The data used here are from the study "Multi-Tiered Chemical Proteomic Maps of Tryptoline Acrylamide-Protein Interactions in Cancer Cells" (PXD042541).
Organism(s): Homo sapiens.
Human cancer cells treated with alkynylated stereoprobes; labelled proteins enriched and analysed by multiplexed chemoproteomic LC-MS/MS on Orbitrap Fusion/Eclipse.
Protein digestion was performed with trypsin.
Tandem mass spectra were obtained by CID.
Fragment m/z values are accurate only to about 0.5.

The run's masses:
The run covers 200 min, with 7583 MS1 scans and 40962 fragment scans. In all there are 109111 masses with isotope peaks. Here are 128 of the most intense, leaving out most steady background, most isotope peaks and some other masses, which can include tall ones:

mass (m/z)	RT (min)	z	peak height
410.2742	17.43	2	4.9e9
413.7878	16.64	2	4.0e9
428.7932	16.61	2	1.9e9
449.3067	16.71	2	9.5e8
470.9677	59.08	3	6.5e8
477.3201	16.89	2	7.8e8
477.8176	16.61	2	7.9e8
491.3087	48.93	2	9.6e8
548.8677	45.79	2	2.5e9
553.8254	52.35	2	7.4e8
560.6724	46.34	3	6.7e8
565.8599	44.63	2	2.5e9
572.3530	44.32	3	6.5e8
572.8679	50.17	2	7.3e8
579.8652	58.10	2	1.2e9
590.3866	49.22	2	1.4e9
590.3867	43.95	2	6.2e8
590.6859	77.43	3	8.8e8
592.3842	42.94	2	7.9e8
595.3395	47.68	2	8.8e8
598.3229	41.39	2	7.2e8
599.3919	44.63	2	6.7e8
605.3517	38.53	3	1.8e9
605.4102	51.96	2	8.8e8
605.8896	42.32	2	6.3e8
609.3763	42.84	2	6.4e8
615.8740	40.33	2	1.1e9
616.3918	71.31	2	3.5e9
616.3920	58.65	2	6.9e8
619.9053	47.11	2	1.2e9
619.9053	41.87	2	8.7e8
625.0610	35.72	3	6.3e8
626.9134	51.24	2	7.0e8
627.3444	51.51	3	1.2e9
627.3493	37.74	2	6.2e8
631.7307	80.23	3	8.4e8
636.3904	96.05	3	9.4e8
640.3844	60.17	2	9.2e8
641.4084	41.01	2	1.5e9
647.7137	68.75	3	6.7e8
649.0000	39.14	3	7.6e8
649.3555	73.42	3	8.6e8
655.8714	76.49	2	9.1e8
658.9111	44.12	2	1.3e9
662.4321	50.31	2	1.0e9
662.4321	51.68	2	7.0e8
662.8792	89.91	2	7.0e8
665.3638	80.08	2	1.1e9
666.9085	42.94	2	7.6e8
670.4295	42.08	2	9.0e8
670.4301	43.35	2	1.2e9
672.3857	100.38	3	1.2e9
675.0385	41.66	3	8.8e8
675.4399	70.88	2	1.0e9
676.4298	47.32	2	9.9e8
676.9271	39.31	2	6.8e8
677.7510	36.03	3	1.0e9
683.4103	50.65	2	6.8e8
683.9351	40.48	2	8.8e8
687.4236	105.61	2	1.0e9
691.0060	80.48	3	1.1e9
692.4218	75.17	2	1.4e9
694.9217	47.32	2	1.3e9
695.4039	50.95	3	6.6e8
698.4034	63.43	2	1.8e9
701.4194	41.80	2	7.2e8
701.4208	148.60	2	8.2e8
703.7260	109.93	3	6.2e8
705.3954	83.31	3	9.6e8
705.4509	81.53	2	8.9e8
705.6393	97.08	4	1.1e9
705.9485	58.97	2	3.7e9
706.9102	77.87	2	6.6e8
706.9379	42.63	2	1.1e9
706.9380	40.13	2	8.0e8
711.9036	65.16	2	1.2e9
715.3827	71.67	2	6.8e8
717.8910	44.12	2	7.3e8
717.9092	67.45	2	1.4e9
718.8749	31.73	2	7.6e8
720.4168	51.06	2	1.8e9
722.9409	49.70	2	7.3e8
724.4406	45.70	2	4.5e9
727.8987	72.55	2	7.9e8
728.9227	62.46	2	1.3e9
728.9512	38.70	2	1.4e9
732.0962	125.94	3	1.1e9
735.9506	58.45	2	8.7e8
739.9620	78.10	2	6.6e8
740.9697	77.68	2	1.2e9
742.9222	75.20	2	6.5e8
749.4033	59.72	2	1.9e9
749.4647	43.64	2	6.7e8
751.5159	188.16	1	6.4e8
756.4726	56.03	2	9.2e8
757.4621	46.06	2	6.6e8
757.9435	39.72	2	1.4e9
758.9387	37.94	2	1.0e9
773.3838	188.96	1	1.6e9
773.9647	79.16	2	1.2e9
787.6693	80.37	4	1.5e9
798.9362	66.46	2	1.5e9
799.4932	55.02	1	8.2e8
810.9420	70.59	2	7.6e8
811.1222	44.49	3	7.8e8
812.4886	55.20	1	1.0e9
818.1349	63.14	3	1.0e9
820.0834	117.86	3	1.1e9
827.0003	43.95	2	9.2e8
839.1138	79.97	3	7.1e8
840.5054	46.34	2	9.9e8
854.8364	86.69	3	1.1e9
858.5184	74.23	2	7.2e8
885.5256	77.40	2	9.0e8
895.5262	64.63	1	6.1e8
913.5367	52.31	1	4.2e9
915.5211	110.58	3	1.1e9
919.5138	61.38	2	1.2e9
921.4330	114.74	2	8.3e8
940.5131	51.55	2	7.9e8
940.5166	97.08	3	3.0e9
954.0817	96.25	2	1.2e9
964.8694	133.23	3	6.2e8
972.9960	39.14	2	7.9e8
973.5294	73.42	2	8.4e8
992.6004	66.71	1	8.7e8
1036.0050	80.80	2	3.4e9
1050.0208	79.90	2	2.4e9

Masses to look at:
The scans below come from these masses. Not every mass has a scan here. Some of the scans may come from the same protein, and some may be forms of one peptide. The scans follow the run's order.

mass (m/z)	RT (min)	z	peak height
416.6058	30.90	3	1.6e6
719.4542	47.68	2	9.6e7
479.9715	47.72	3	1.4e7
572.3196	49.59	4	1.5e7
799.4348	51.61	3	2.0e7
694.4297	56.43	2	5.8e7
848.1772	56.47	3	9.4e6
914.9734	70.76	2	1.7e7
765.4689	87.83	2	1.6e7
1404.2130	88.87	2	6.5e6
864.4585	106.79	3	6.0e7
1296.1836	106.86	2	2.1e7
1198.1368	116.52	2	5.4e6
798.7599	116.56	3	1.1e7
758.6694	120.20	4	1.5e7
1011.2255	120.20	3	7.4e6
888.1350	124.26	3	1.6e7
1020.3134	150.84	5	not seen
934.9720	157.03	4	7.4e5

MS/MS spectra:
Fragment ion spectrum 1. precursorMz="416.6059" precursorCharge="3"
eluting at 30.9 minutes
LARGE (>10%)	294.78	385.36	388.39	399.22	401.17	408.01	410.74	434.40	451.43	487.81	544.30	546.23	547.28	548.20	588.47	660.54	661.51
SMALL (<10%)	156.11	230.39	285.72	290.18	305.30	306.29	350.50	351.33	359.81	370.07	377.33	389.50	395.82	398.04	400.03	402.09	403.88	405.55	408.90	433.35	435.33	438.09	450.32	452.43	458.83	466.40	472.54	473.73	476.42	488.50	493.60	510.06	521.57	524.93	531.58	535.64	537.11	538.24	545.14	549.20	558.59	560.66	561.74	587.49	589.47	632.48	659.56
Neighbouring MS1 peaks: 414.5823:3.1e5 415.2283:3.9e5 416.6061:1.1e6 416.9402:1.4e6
What each peak is:
399.22,b6 2+
408.01,y5 2+
410.74,prec-H2O 3+
451.43,y1
452.43,y1 M+1
546.23,b3
Matches:
* (+304.21)-AGLGPPK(+304.21): likely
Source protein: Max-binding protein MNT (MNT, Q99583), if the peptide is right

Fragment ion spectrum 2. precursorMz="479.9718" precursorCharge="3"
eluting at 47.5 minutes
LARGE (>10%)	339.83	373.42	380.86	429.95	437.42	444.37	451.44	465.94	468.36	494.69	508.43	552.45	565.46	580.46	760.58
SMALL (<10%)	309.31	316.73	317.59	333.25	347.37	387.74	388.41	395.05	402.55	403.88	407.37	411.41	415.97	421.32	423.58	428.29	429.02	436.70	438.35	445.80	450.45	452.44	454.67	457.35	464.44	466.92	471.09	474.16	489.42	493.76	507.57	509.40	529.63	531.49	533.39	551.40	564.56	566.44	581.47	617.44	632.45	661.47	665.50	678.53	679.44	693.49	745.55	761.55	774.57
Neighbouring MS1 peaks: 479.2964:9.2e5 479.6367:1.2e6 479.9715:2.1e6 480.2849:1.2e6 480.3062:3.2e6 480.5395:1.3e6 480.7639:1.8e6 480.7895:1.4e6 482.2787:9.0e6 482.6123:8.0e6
What each peak is:
339.83,y4 2+
380.86,b4 2+
403.88,y5 2+
437.42,b5 2+
451.44,y1
452.44,y1 M+1
465.94,b6 2+
474.16,prec-H2O 3+
494.69,b7 2+
508.43,y2
509.40,y2 M+1
533.39,b2
565.46,y3
566.44,y3 M+1
632.45,b3
678.53,y4
679.44,y4 M+1
760.58,b4
761.55,b4 M+1
Matches:
* (+304.21)-EVVQLGGK(+304.21): near certain
Source protein: Endonuclease 8-like 1 (NEIL1, Q96FI4)

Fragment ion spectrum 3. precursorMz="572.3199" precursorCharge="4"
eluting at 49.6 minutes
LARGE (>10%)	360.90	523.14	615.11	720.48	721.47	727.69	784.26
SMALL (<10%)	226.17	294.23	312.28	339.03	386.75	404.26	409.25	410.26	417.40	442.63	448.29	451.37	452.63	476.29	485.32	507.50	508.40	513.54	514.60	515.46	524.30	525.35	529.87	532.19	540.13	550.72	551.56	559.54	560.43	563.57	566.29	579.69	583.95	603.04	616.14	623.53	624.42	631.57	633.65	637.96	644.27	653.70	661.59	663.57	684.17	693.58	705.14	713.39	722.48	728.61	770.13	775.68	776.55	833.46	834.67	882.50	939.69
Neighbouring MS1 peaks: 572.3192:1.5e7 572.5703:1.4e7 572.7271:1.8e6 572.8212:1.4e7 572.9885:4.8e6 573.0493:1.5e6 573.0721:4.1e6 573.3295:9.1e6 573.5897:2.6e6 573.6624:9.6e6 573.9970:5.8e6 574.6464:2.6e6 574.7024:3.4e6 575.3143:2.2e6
What each peak is:
360.90,y6 2+
409.25,y3
417.40,y7 2+
529.87,y9 2+
615.11,b8 2+
623.53,y5
624.42,y5 M+1
720.48,y6
721.47,y6 M+1
727.69,b10 2+
784.26,b11 2+
833.46,y7
939.69,b14 2+
Matches:
* (+304.21)-RGPVWQEAPQLPVDPHR: near certain
Source protein: ATP-dependent RNA helicase DHX30 (DHX30, Q7L2E3)

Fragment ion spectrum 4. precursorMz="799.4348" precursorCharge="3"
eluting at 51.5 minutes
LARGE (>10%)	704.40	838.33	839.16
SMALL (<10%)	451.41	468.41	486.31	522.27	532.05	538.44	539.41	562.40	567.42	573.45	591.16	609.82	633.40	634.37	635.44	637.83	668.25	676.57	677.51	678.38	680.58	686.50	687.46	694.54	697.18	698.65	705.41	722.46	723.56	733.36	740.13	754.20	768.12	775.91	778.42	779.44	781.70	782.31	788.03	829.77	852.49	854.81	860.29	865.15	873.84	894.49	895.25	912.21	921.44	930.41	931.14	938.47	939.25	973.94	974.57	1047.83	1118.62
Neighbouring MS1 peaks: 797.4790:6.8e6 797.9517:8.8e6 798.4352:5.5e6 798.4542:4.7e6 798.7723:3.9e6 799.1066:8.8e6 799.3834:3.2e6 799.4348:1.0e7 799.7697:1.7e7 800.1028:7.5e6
What each peak is:
532.05,y7 2+
538.44,y2
539.41,y2 M+1
697.18,y10 2+
704.40,b7-H2O
705.41,b7-H2O M+1
722.46,b7
723.56,b7 M+1
838.33,y13 2+
938.47,y15 2+
Matches:
* SSEFASIPANSSRPLSNISK(+304.21): near certain
Source protein: G2 and S phase-expressed protein 1 (GTSE1, Q9NYZ3)

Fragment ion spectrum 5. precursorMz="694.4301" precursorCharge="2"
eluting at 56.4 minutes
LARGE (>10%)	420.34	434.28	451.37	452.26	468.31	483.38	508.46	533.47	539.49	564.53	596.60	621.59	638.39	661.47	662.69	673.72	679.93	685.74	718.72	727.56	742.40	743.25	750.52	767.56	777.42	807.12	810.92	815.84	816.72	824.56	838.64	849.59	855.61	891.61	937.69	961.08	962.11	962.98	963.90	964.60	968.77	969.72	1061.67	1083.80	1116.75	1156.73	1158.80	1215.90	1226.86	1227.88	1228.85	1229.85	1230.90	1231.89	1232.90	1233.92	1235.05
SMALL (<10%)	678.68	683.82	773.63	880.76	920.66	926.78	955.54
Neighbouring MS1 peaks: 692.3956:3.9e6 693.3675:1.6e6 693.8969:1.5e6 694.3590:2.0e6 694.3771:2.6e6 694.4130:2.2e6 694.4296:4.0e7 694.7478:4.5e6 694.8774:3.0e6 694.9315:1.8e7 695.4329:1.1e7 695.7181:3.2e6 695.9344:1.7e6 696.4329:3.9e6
What each peak is:
434.28,b1
451.37,y1
452.26,y1 M+1
533.47,b2
564.53,y2
621.59,y3
685.74,prec-H2O 2+
767.56,b4
824.56,b5
838.64,y5-NH3
855.61,y5
937.69,b6
Matches:
* (+304.21)-EVFSGIK(+304.21): very likely
Source protein: DNA ligase 4 (LIG4, P49917)

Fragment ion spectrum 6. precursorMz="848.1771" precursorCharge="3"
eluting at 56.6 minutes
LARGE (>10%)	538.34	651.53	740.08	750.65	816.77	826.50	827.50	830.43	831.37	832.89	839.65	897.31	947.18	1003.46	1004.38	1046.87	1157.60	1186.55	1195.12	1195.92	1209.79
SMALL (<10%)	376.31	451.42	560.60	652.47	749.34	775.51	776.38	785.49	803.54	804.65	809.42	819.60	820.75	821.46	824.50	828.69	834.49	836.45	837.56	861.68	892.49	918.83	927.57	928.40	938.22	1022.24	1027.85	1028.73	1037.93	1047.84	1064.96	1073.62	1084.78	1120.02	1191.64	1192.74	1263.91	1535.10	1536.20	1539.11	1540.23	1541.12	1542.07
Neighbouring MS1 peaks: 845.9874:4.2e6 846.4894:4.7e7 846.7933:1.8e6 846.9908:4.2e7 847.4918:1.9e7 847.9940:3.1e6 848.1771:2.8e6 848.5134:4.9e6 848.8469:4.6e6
What each peak is:
376.31,b1
451.42,y1
538.34,y2
560.60,b3
651.53,y3
652.47,y3 M+1
740.08,b9 2+ or y8-H2O 2+
749.34,y8 2+
750.65,y4
785.49,b5-H2O
803.54,b5
827.50,y10 2+
832.89,b11 2+
897.31,b12 2+
927.57,y12 2+
1003.46,b14 2+
1027.85,y14 2+
Matches:
* (+304.21)-ALAENSGVK(+304.21)ANEVISK(+304.21): near certain
Source protein: T-complex protein 1 subunit theta (CCT8, P50990)

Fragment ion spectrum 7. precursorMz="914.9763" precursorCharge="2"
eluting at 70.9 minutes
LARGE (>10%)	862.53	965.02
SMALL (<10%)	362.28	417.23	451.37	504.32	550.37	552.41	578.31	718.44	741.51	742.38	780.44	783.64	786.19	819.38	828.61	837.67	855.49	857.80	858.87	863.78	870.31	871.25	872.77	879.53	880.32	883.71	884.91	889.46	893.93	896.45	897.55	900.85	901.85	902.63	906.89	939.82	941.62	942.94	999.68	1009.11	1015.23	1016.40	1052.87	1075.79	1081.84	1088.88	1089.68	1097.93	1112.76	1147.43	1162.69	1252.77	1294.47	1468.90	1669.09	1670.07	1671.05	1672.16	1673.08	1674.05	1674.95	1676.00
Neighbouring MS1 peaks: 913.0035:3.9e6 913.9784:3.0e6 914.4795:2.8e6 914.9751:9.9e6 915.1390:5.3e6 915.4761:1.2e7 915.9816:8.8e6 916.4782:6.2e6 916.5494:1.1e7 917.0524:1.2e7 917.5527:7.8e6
What each peak is:
362.28,b1
578.31,y4
718.44,b4
870.31,y6
941.62,b6-H2O
Matches:
* (+304.21)-GPC(+57.02)VLQEYQQFR: very likely
Source protein: Endonuclease 8-like 1 (NEIL1, Q96FI4)

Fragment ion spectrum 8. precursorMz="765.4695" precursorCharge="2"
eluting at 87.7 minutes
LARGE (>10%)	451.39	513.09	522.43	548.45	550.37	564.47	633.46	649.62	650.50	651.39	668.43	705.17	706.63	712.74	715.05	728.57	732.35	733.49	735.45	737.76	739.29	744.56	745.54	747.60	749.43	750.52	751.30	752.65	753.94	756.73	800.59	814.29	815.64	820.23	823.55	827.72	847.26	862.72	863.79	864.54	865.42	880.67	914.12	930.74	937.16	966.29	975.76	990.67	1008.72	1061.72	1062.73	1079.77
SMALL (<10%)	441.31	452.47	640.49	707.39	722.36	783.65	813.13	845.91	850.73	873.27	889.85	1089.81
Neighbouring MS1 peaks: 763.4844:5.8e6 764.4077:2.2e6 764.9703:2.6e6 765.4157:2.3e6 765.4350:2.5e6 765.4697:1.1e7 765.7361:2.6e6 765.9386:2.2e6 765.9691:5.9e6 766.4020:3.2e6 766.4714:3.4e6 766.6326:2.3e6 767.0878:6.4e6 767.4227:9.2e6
What each peak is:
441.31,b4
451.39,y1
452.47,y1 M+1
522.43,y2
633.46,y3-NH3
650.50,y3
668.43,b6
715.05,y10 2+
745.54,y4-H2O
749.43,b7-H2O
756.73,prec-H2O 2+
862.72,y5
863.79,y5 M+1
880.67,b8
975.76,y6
990.67,b9-H2O
1008.72,b9
1061.72,b10-H2O
1062.73,b10-H2O M+1
1079.77,b10
1089.81,y7
Matches:
* TPLENLVLQAK(+304.21): near certain
Source protein: ATP-dependent RNA helicase DHX30 (DHX30, Q7L2E3)

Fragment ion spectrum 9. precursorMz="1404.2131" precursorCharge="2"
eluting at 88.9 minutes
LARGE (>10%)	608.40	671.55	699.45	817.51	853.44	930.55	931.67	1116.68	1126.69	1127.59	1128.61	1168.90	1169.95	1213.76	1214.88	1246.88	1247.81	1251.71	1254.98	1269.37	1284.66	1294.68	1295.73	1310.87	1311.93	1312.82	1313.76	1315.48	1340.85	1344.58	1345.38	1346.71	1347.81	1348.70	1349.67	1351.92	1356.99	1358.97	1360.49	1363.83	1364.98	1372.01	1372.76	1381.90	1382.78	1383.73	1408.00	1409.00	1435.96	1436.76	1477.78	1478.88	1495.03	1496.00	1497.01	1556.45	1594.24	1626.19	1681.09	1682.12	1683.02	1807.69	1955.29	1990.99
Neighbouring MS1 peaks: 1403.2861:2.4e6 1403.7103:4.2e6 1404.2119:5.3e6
What each peak is:
671.55,a3
699.45,b3
817.51,y7
853.44,b5
930.55,y8
931.67,y8 M+1
1116.68,y10
1126.69,b8
1127.59,b8 M+1
1213.76,b9 or y11
1294.68,b10-H2O
1295.73,b10-H2O M+1
1310.87,y12
1312.82,b10
1313.76,b10 M+1
1372.01,a11
1381.90,b11-H2O
1408.00,y13
1495.03,y14
1496.00,y14 M+1
1594.24,y15
1681.09,y16
Matches:
* (+304.21)-SFC(+57.02)PGGTDSVSPPPSVITQENLGR picked at isotope +1: very likely
Source protein: (E3-independent) E2 ubiquitin-conjugating enzyme (UBE2O, Q9C0C9)

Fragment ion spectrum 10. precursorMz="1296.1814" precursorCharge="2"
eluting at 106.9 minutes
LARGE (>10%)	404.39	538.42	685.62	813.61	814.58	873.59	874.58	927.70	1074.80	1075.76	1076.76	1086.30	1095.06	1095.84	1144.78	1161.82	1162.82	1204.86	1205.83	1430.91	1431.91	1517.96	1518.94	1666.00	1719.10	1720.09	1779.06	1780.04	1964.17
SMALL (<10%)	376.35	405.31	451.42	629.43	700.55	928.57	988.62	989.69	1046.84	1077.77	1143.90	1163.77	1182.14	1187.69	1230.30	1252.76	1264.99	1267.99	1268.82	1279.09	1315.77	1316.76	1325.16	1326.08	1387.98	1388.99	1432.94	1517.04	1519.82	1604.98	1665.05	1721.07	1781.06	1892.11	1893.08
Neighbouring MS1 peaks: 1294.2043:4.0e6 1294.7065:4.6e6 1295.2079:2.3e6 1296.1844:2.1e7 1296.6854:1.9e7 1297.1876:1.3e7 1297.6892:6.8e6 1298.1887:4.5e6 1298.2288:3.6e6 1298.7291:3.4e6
What each peak is:
376.35,a1
404.39,b1
405.31,b1 M+1
451.42,y1
538.42,y2
629.43,b3
685.62,y3
700.55,b4
813.61,b5
873.59,y5
874.58,y5 M+1
927.70,b6
988.62,y6
989.69,y6 M+1
1046.84,a7
1074.80,b7
1075.76,y7
1076.76,y7 M+1
1143.90,b8-H2O
1144.78,b8-NH3
1161.82,b8
1162.82,b8 M+1
1187.69,y8-NH3
1204.86,y8
1205.83,y8 M+1
1315.77,y9-H2O
1316.76,y9-NH3
1387.98,b10
1388.99,b10 M+1
1430.91,y10
1517.04,b11
1517.96,y11
1518.94,y11 M+1
1665.05,y12
1719.10,b13
1779.06,y13
1892.11,y14
Matches:
* (+304.21)-VPQALNFSPEESDSTFSK(+304.21): near certain
Source protein: G2 and S phase-expressed protein 1 (GTSE1, Q9NYZ3)

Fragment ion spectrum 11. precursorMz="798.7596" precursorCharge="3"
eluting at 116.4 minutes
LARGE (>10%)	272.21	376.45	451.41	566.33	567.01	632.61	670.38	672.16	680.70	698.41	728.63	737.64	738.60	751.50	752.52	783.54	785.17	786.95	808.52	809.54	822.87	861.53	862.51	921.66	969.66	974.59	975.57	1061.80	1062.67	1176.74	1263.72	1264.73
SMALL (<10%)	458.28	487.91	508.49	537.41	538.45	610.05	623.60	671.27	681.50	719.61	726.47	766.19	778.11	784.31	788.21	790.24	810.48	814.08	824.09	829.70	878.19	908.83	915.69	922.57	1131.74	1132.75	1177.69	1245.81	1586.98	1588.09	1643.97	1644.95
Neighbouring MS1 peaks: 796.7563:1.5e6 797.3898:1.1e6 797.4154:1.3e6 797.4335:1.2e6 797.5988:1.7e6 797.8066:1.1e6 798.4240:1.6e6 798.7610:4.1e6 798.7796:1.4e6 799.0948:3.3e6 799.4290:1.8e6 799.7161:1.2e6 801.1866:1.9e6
What each peak is:
272.21,y2
376.45,y7 2+
458.28,y4
487.91,b5 2+
566.33,y11 2+
610.05,y12 2+
632.61,b8 2+
670.38,a3
672.16,b9-H2O 2+
698.41,b3
728.63,b10-H2O 2+
737.64,b10 2+
751.50,y7
752.52,y7 M+1
785.17,b11-H2O 2+
808.52,y8
809.54,y8 M+1
822.87,b12 2+
861.53,b4
862.51,b4 M+1
921.66,y9
922.57,y9 M+1
974.59,b5
975.57,b5 M+1
1131.74,y11
1132.75,y11 M+1
1176.74,b7
1177.69,b7 M+1
1245.81,b8-H2O
1263.72,b8
1264.73,b8 M+1
1586.98,b11
1588.09,b11 M+1
1643.97,b12
1644.95,b12 M+1
Matches:
* (+304.21)-ETYYLSDSPLLGPPVGEPR: near certain
Source protein: G2 and S phase-expressed protein 1 (GTSE1, Q9NYZ3)

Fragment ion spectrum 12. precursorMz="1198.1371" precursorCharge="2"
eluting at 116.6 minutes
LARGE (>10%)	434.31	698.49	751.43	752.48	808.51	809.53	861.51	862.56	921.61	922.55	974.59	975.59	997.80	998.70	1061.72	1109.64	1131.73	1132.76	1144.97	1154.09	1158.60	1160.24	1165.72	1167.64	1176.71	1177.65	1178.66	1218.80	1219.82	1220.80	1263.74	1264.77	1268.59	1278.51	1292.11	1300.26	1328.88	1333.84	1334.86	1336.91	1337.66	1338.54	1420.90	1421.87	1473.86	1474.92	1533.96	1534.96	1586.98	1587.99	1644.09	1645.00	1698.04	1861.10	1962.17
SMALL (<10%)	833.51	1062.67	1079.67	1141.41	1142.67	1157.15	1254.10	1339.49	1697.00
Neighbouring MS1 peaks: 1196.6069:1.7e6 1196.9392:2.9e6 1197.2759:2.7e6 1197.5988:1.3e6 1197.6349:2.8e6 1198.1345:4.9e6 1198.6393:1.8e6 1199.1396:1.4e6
What each peak is:
434.31,b1
698.49,b3
751.43,y7
808.51,y8
809.53,y8 M+1
833.51,a4
861.51,b4
921.61,y9
974.59,b5
975.59,b5 M+1
1061.72,b6
1062.67,b6 M+1
1131.73,y11
1158.60,b7-H2O
1176.71,b7
1218.80,y12
1263.74,b8
1264.77,b8 M+1
1333.84,y13
1420.90,y14
1473.86,b10
1533.96,y15
1586.98,b11
1644.09,b12
1697.00,y16
Matches:
* (+304.21)-ETYYLSDSPLLGPPVGEPR picked at isotope +1: near certain
Source protein: G2 and S phase-expressed protein 1 (GTSE1, Q9NYZ3)

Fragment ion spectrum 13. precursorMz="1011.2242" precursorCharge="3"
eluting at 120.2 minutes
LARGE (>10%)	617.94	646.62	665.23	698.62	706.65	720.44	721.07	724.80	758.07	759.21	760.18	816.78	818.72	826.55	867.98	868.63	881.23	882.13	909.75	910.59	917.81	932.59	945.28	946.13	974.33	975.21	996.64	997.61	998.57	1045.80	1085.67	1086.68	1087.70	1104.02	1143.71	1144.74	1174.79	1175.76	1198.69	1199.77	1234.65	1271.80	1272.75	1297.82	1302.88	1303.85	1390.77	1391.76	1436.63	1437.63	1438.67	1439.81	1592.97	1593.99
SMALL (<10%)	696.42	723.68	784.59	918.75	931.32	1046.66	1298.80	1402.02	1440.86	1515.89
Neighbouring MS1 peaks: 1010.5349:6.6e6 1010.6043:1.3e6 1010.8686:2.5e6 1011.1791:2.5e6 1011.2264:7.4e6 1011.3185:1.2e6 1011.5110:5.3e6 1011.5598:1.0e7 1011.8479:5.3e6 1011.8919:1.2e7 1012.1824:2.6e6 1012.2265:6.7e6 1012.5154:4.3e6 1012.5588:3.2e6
What each peak is:
720.44,b10 2+
760.18,b11-H2O 2+
818.72,b12 2+
826.55,y5
867.98,b13 2+
917.81,b14 2+
932.59,b6
974.33,b15 2+
1045.80,b7
1046.66,b7 M+1
1085.67,y8
1086.68,y8 M+1
1104.02,b18 2+
1174.79,b8
1198.69,y9
1297.82,y10
1298.80,y10 M+1
1302.88,b9
1303.85,b9 M+1
1439.81,b10
1440.86,b10 M+1
1592.97,y13
1593.99,y13 M+1
Matches:
* (+304.21)-DTILNAIEQHPVVVISGDTGC(+57.02)GK(+304.21): near certain
Source protein: ATP-dependent RNA helicase DHX30 (DHX30, Q7L2E3)

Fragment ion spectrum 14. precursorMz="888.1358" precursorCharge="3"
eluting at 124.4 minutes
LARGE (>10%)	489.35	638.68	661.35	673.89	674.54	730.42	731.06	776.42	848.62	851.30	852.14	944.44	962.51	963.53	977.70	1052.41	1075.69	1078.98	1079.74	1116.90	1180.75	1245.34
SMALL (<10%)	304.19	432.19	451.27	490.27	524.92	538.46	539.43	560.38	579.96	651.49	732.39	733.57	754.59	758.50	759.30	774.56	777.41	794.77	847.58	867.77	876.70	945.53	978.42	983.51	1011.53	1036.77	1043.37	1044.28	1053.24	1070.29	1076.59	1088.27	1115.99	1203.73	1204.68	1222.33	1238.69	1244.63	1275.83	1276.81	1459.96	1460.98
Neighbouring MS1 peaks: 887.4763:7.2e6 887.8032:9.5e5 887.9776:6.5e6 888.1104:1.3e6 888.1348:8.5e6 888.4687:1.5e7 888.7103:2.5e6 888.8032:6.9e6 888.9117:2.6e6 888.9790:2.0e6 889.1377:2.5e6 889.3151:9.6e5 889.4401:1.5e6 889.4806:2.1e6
What each peak is:
304.19,y2
432.19,y3
489.35,y4
490.27,y4 M+1
538.46,y9 2+
560.38,y5
638.68,b9 2+
661.35,y6
673.89,b10 2+
730.42,b11 2+
732.39,b4
758.50,y7-H2O
776.42,y7
777.41,y7 M+1
847.58,b5
851.30,b13 2+
944.44,b14 2+ or y8-H2O
962.51,y8
963.53,y8 M+1
1052.41,b16 2+
1075.69,y9
1076.59,y9 M+1
1078.98,b17-H2O 2+
1203.73,y10
1204.68,y10 M+1
1244.63,b20 2+
1275.83,b9
1276.81,b9 M+1
1459.96,b11
1460.98,b11 M+1
Matches:
* (+304.21)-TLNVDNSQVALQLWDTAGQER: near certain
Source protein: EF-hand calcium-binding domain-containing protein 4B (CRACR2A, Q9BSW2)

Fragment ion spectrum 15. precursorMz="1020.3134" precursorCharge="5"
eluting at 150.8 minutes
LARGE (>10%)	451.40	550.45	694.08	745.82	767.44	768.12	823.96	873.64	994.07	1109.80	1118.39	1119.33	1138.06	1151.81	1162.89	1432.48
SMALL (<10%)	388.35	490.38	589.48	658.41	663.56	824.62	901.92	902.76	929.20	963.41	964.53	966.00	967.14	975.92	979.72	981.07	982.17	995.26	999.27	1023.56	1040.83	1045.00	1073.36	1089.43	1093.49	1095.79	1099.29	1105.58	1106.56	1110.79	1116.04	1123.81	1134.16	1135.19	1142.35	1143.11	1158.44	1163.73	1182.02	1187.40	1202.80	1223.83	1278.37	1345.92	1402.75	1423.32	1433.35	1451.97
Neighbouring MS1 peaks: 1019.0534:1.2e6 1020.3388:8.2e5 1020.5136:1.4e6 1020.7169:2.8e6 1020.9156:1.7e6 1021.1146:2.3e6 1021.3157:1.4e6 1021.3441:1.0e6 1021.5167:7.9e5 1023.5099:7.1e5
What each peak is:
451.40,y1
550.45,y2
663.56,y3
694.08,b9 2+
767.44,b10 2+
823.96,b11 2+
873.64,b12 2+
981.07,y13 2+
1023.56,b6
1099.29,y23 3+
1118.39,b14 2+ or y24 3+
1202.80,y18 2+
1432.48,y22 2+
Matches:
* (+304.21)-QFSENIYEAFLVGK(+304.21)PSDC(+57.02)TLASAQC(+57.02)NEYSEEEELVK(+304.21): very likely
Source protein: ATP-dependent RNA helicase DHX30 (DHX30, Q7L2E3)

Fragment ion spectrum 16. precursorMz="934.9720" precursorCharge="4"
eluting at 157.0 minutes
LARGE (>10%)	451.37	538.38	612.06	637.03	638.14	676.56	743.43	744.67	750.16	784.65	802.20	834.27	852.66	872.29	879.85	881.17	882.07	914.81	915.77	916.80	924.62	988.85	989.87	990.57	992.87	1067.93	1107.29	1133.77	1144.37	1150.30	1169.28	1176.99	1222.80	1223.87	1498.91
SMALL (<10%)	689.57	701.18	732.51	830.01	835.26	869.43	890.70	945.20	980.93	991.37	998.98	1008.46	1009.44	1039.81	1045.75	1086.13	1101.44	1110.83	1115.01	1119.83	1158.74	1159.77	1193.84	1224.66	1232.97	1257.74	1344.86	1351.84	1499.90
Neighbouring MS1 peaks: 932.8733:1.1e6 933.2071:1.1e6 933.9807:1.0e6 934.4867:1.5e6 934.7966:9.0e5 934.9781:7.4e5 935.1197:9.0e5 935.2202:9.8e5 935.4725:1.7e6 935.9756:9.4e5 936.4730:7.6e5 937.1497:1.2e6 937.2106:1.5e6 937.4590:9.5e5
What each peak is:
637.03,y8 2+
701.18,y9 2+
732.51,b4
743.43,y6
802.20,y11 2+
852.66,y12 2+
881.17,y13 2+
924.62,y14 2+
945.20,b13 2+
988.85,b14 2+
1039.81,y16 2+
1067.93,b16 2+
1110.83,y17-H2O 2+
1119.83,y17 2+
1158.74,y7-NH3
1159.77,y7-NH3 M+1
1222.80,b8
1223.87,b19-H2O 2+
1232.97,b19 2+
1257.74,y19 2+
1351.84,b9
1498.91,b10
1499.90,b10 M+1
Matches:
* (+304.21)-ISNIFEDVEFC(+57.02)VMSGTDSQPK(+304.21)PDLENR picked at isotope +1: very likely
Source protein: DNA ligase 4 (LIG4, P49917)

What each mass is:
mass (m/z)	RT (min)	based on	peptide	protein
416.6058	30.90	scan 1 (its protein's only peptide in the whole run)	(+304.21)-AGLGPPK(+304.21) (uncertain)	MNT, if the peptide is right (rests on one peptide)
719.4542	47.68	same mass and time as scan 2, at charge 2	(+304.21)-EVVQLGGK(+304.21)	NEIL1
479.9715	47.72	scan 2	(+304.21)-EVVQLGGK(+304.21)	NEIL1
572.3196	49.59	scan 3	(+304.21)-RGPVWQEAPQLPVDPHR	DHX30
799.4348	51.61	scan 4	SSEFASIPANSSRPLSNISK(+304.21)	GTSE1
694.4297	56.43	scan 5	(+304.21)-EVFSGIK(+304.21)	LIG4
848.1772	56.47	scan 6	(+304.21)-ALAENSGVK(+304.21)ANEVISK(+304.21)	CCT8
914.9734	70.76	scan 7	(+304.21)-GPC(+57.02)VLQEYQQFR	NEIL1
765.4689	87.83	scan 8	TPLENLVLQAK(+304.21)	DHX30
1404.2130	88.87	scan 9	(+304.21)-SFC(+57.02)PGGTDSVSPPPSVITQENLGR picked at isotope +1	UBE2O
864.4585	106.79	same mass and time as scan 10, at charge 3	(+304.21)-VPQALNFSPEESDSTFSK(+304.21)	GTSE1
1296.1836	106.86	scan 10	(+304.21)-VPQALNFSPEESDSTFSK(+304.21)	GTSE1
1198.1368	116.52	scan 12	(+304.21)-ETYYLSDSPLLGPPVGEPR picked at isotope +1	GTSE1
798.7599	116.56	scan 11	(+304.21)-ETYYLSDSPLLGPPVGEPR	GTSE1
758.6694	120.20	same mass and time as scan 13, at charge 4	(+304.21)-DTILNAIEQHPVVVISGDTGC(+57.02)GK(+304.21)	DHX30
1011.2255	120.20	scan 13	(+304.21)-DTILNAIEQHPVVVISGDTGC(+57.02)GK(+304.21)	DHX30
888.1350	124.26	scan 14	(+304.21)-TLNVDNSQVALQLWDTAGQER	CRACR2A
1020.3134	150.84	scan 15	(+304.21)-QFSENIYEAFLVGK(+304.21)PSDC(+57.02)TLASAQC(+57.02)NEYSEEEELVK(+304.21)	DHX30
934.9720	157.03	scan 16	(+304.21)-ISNIFEDVEFC(+57.02)VMSGTDSQPK(+304.21)PDLENR picked at isotope +1	LIG4

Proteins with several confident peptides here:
- Scans 2 and 7: 2 peptides of Endonuclease 8-like 1 (NEIL1, Q96FI4). These scans cover residues 134-145 and 235-242 of its 390 residues.
- Scans 3, 8, 13 and 15: 4 peptides of ATP-dependent RNA helicase DHX30 (DHX30, Q7L2E3). These scans cover residues 424-463, 814-824 and 981-1016 of its 1194 residues.
- Scans 4, 10, 11 and 12: 3 peptides of G2 and S phase-expressed protein 1 (GTSE1, Q9NYZ3). These scans cover residues 164-182, 353-372 and 604-621 of its 739 residues.
- Scans 5 and 16: 2 peptides of DNA ligase 4 (LIG4, P49917). These scans cover residues 655-681 and 776-782 of its 911 residues.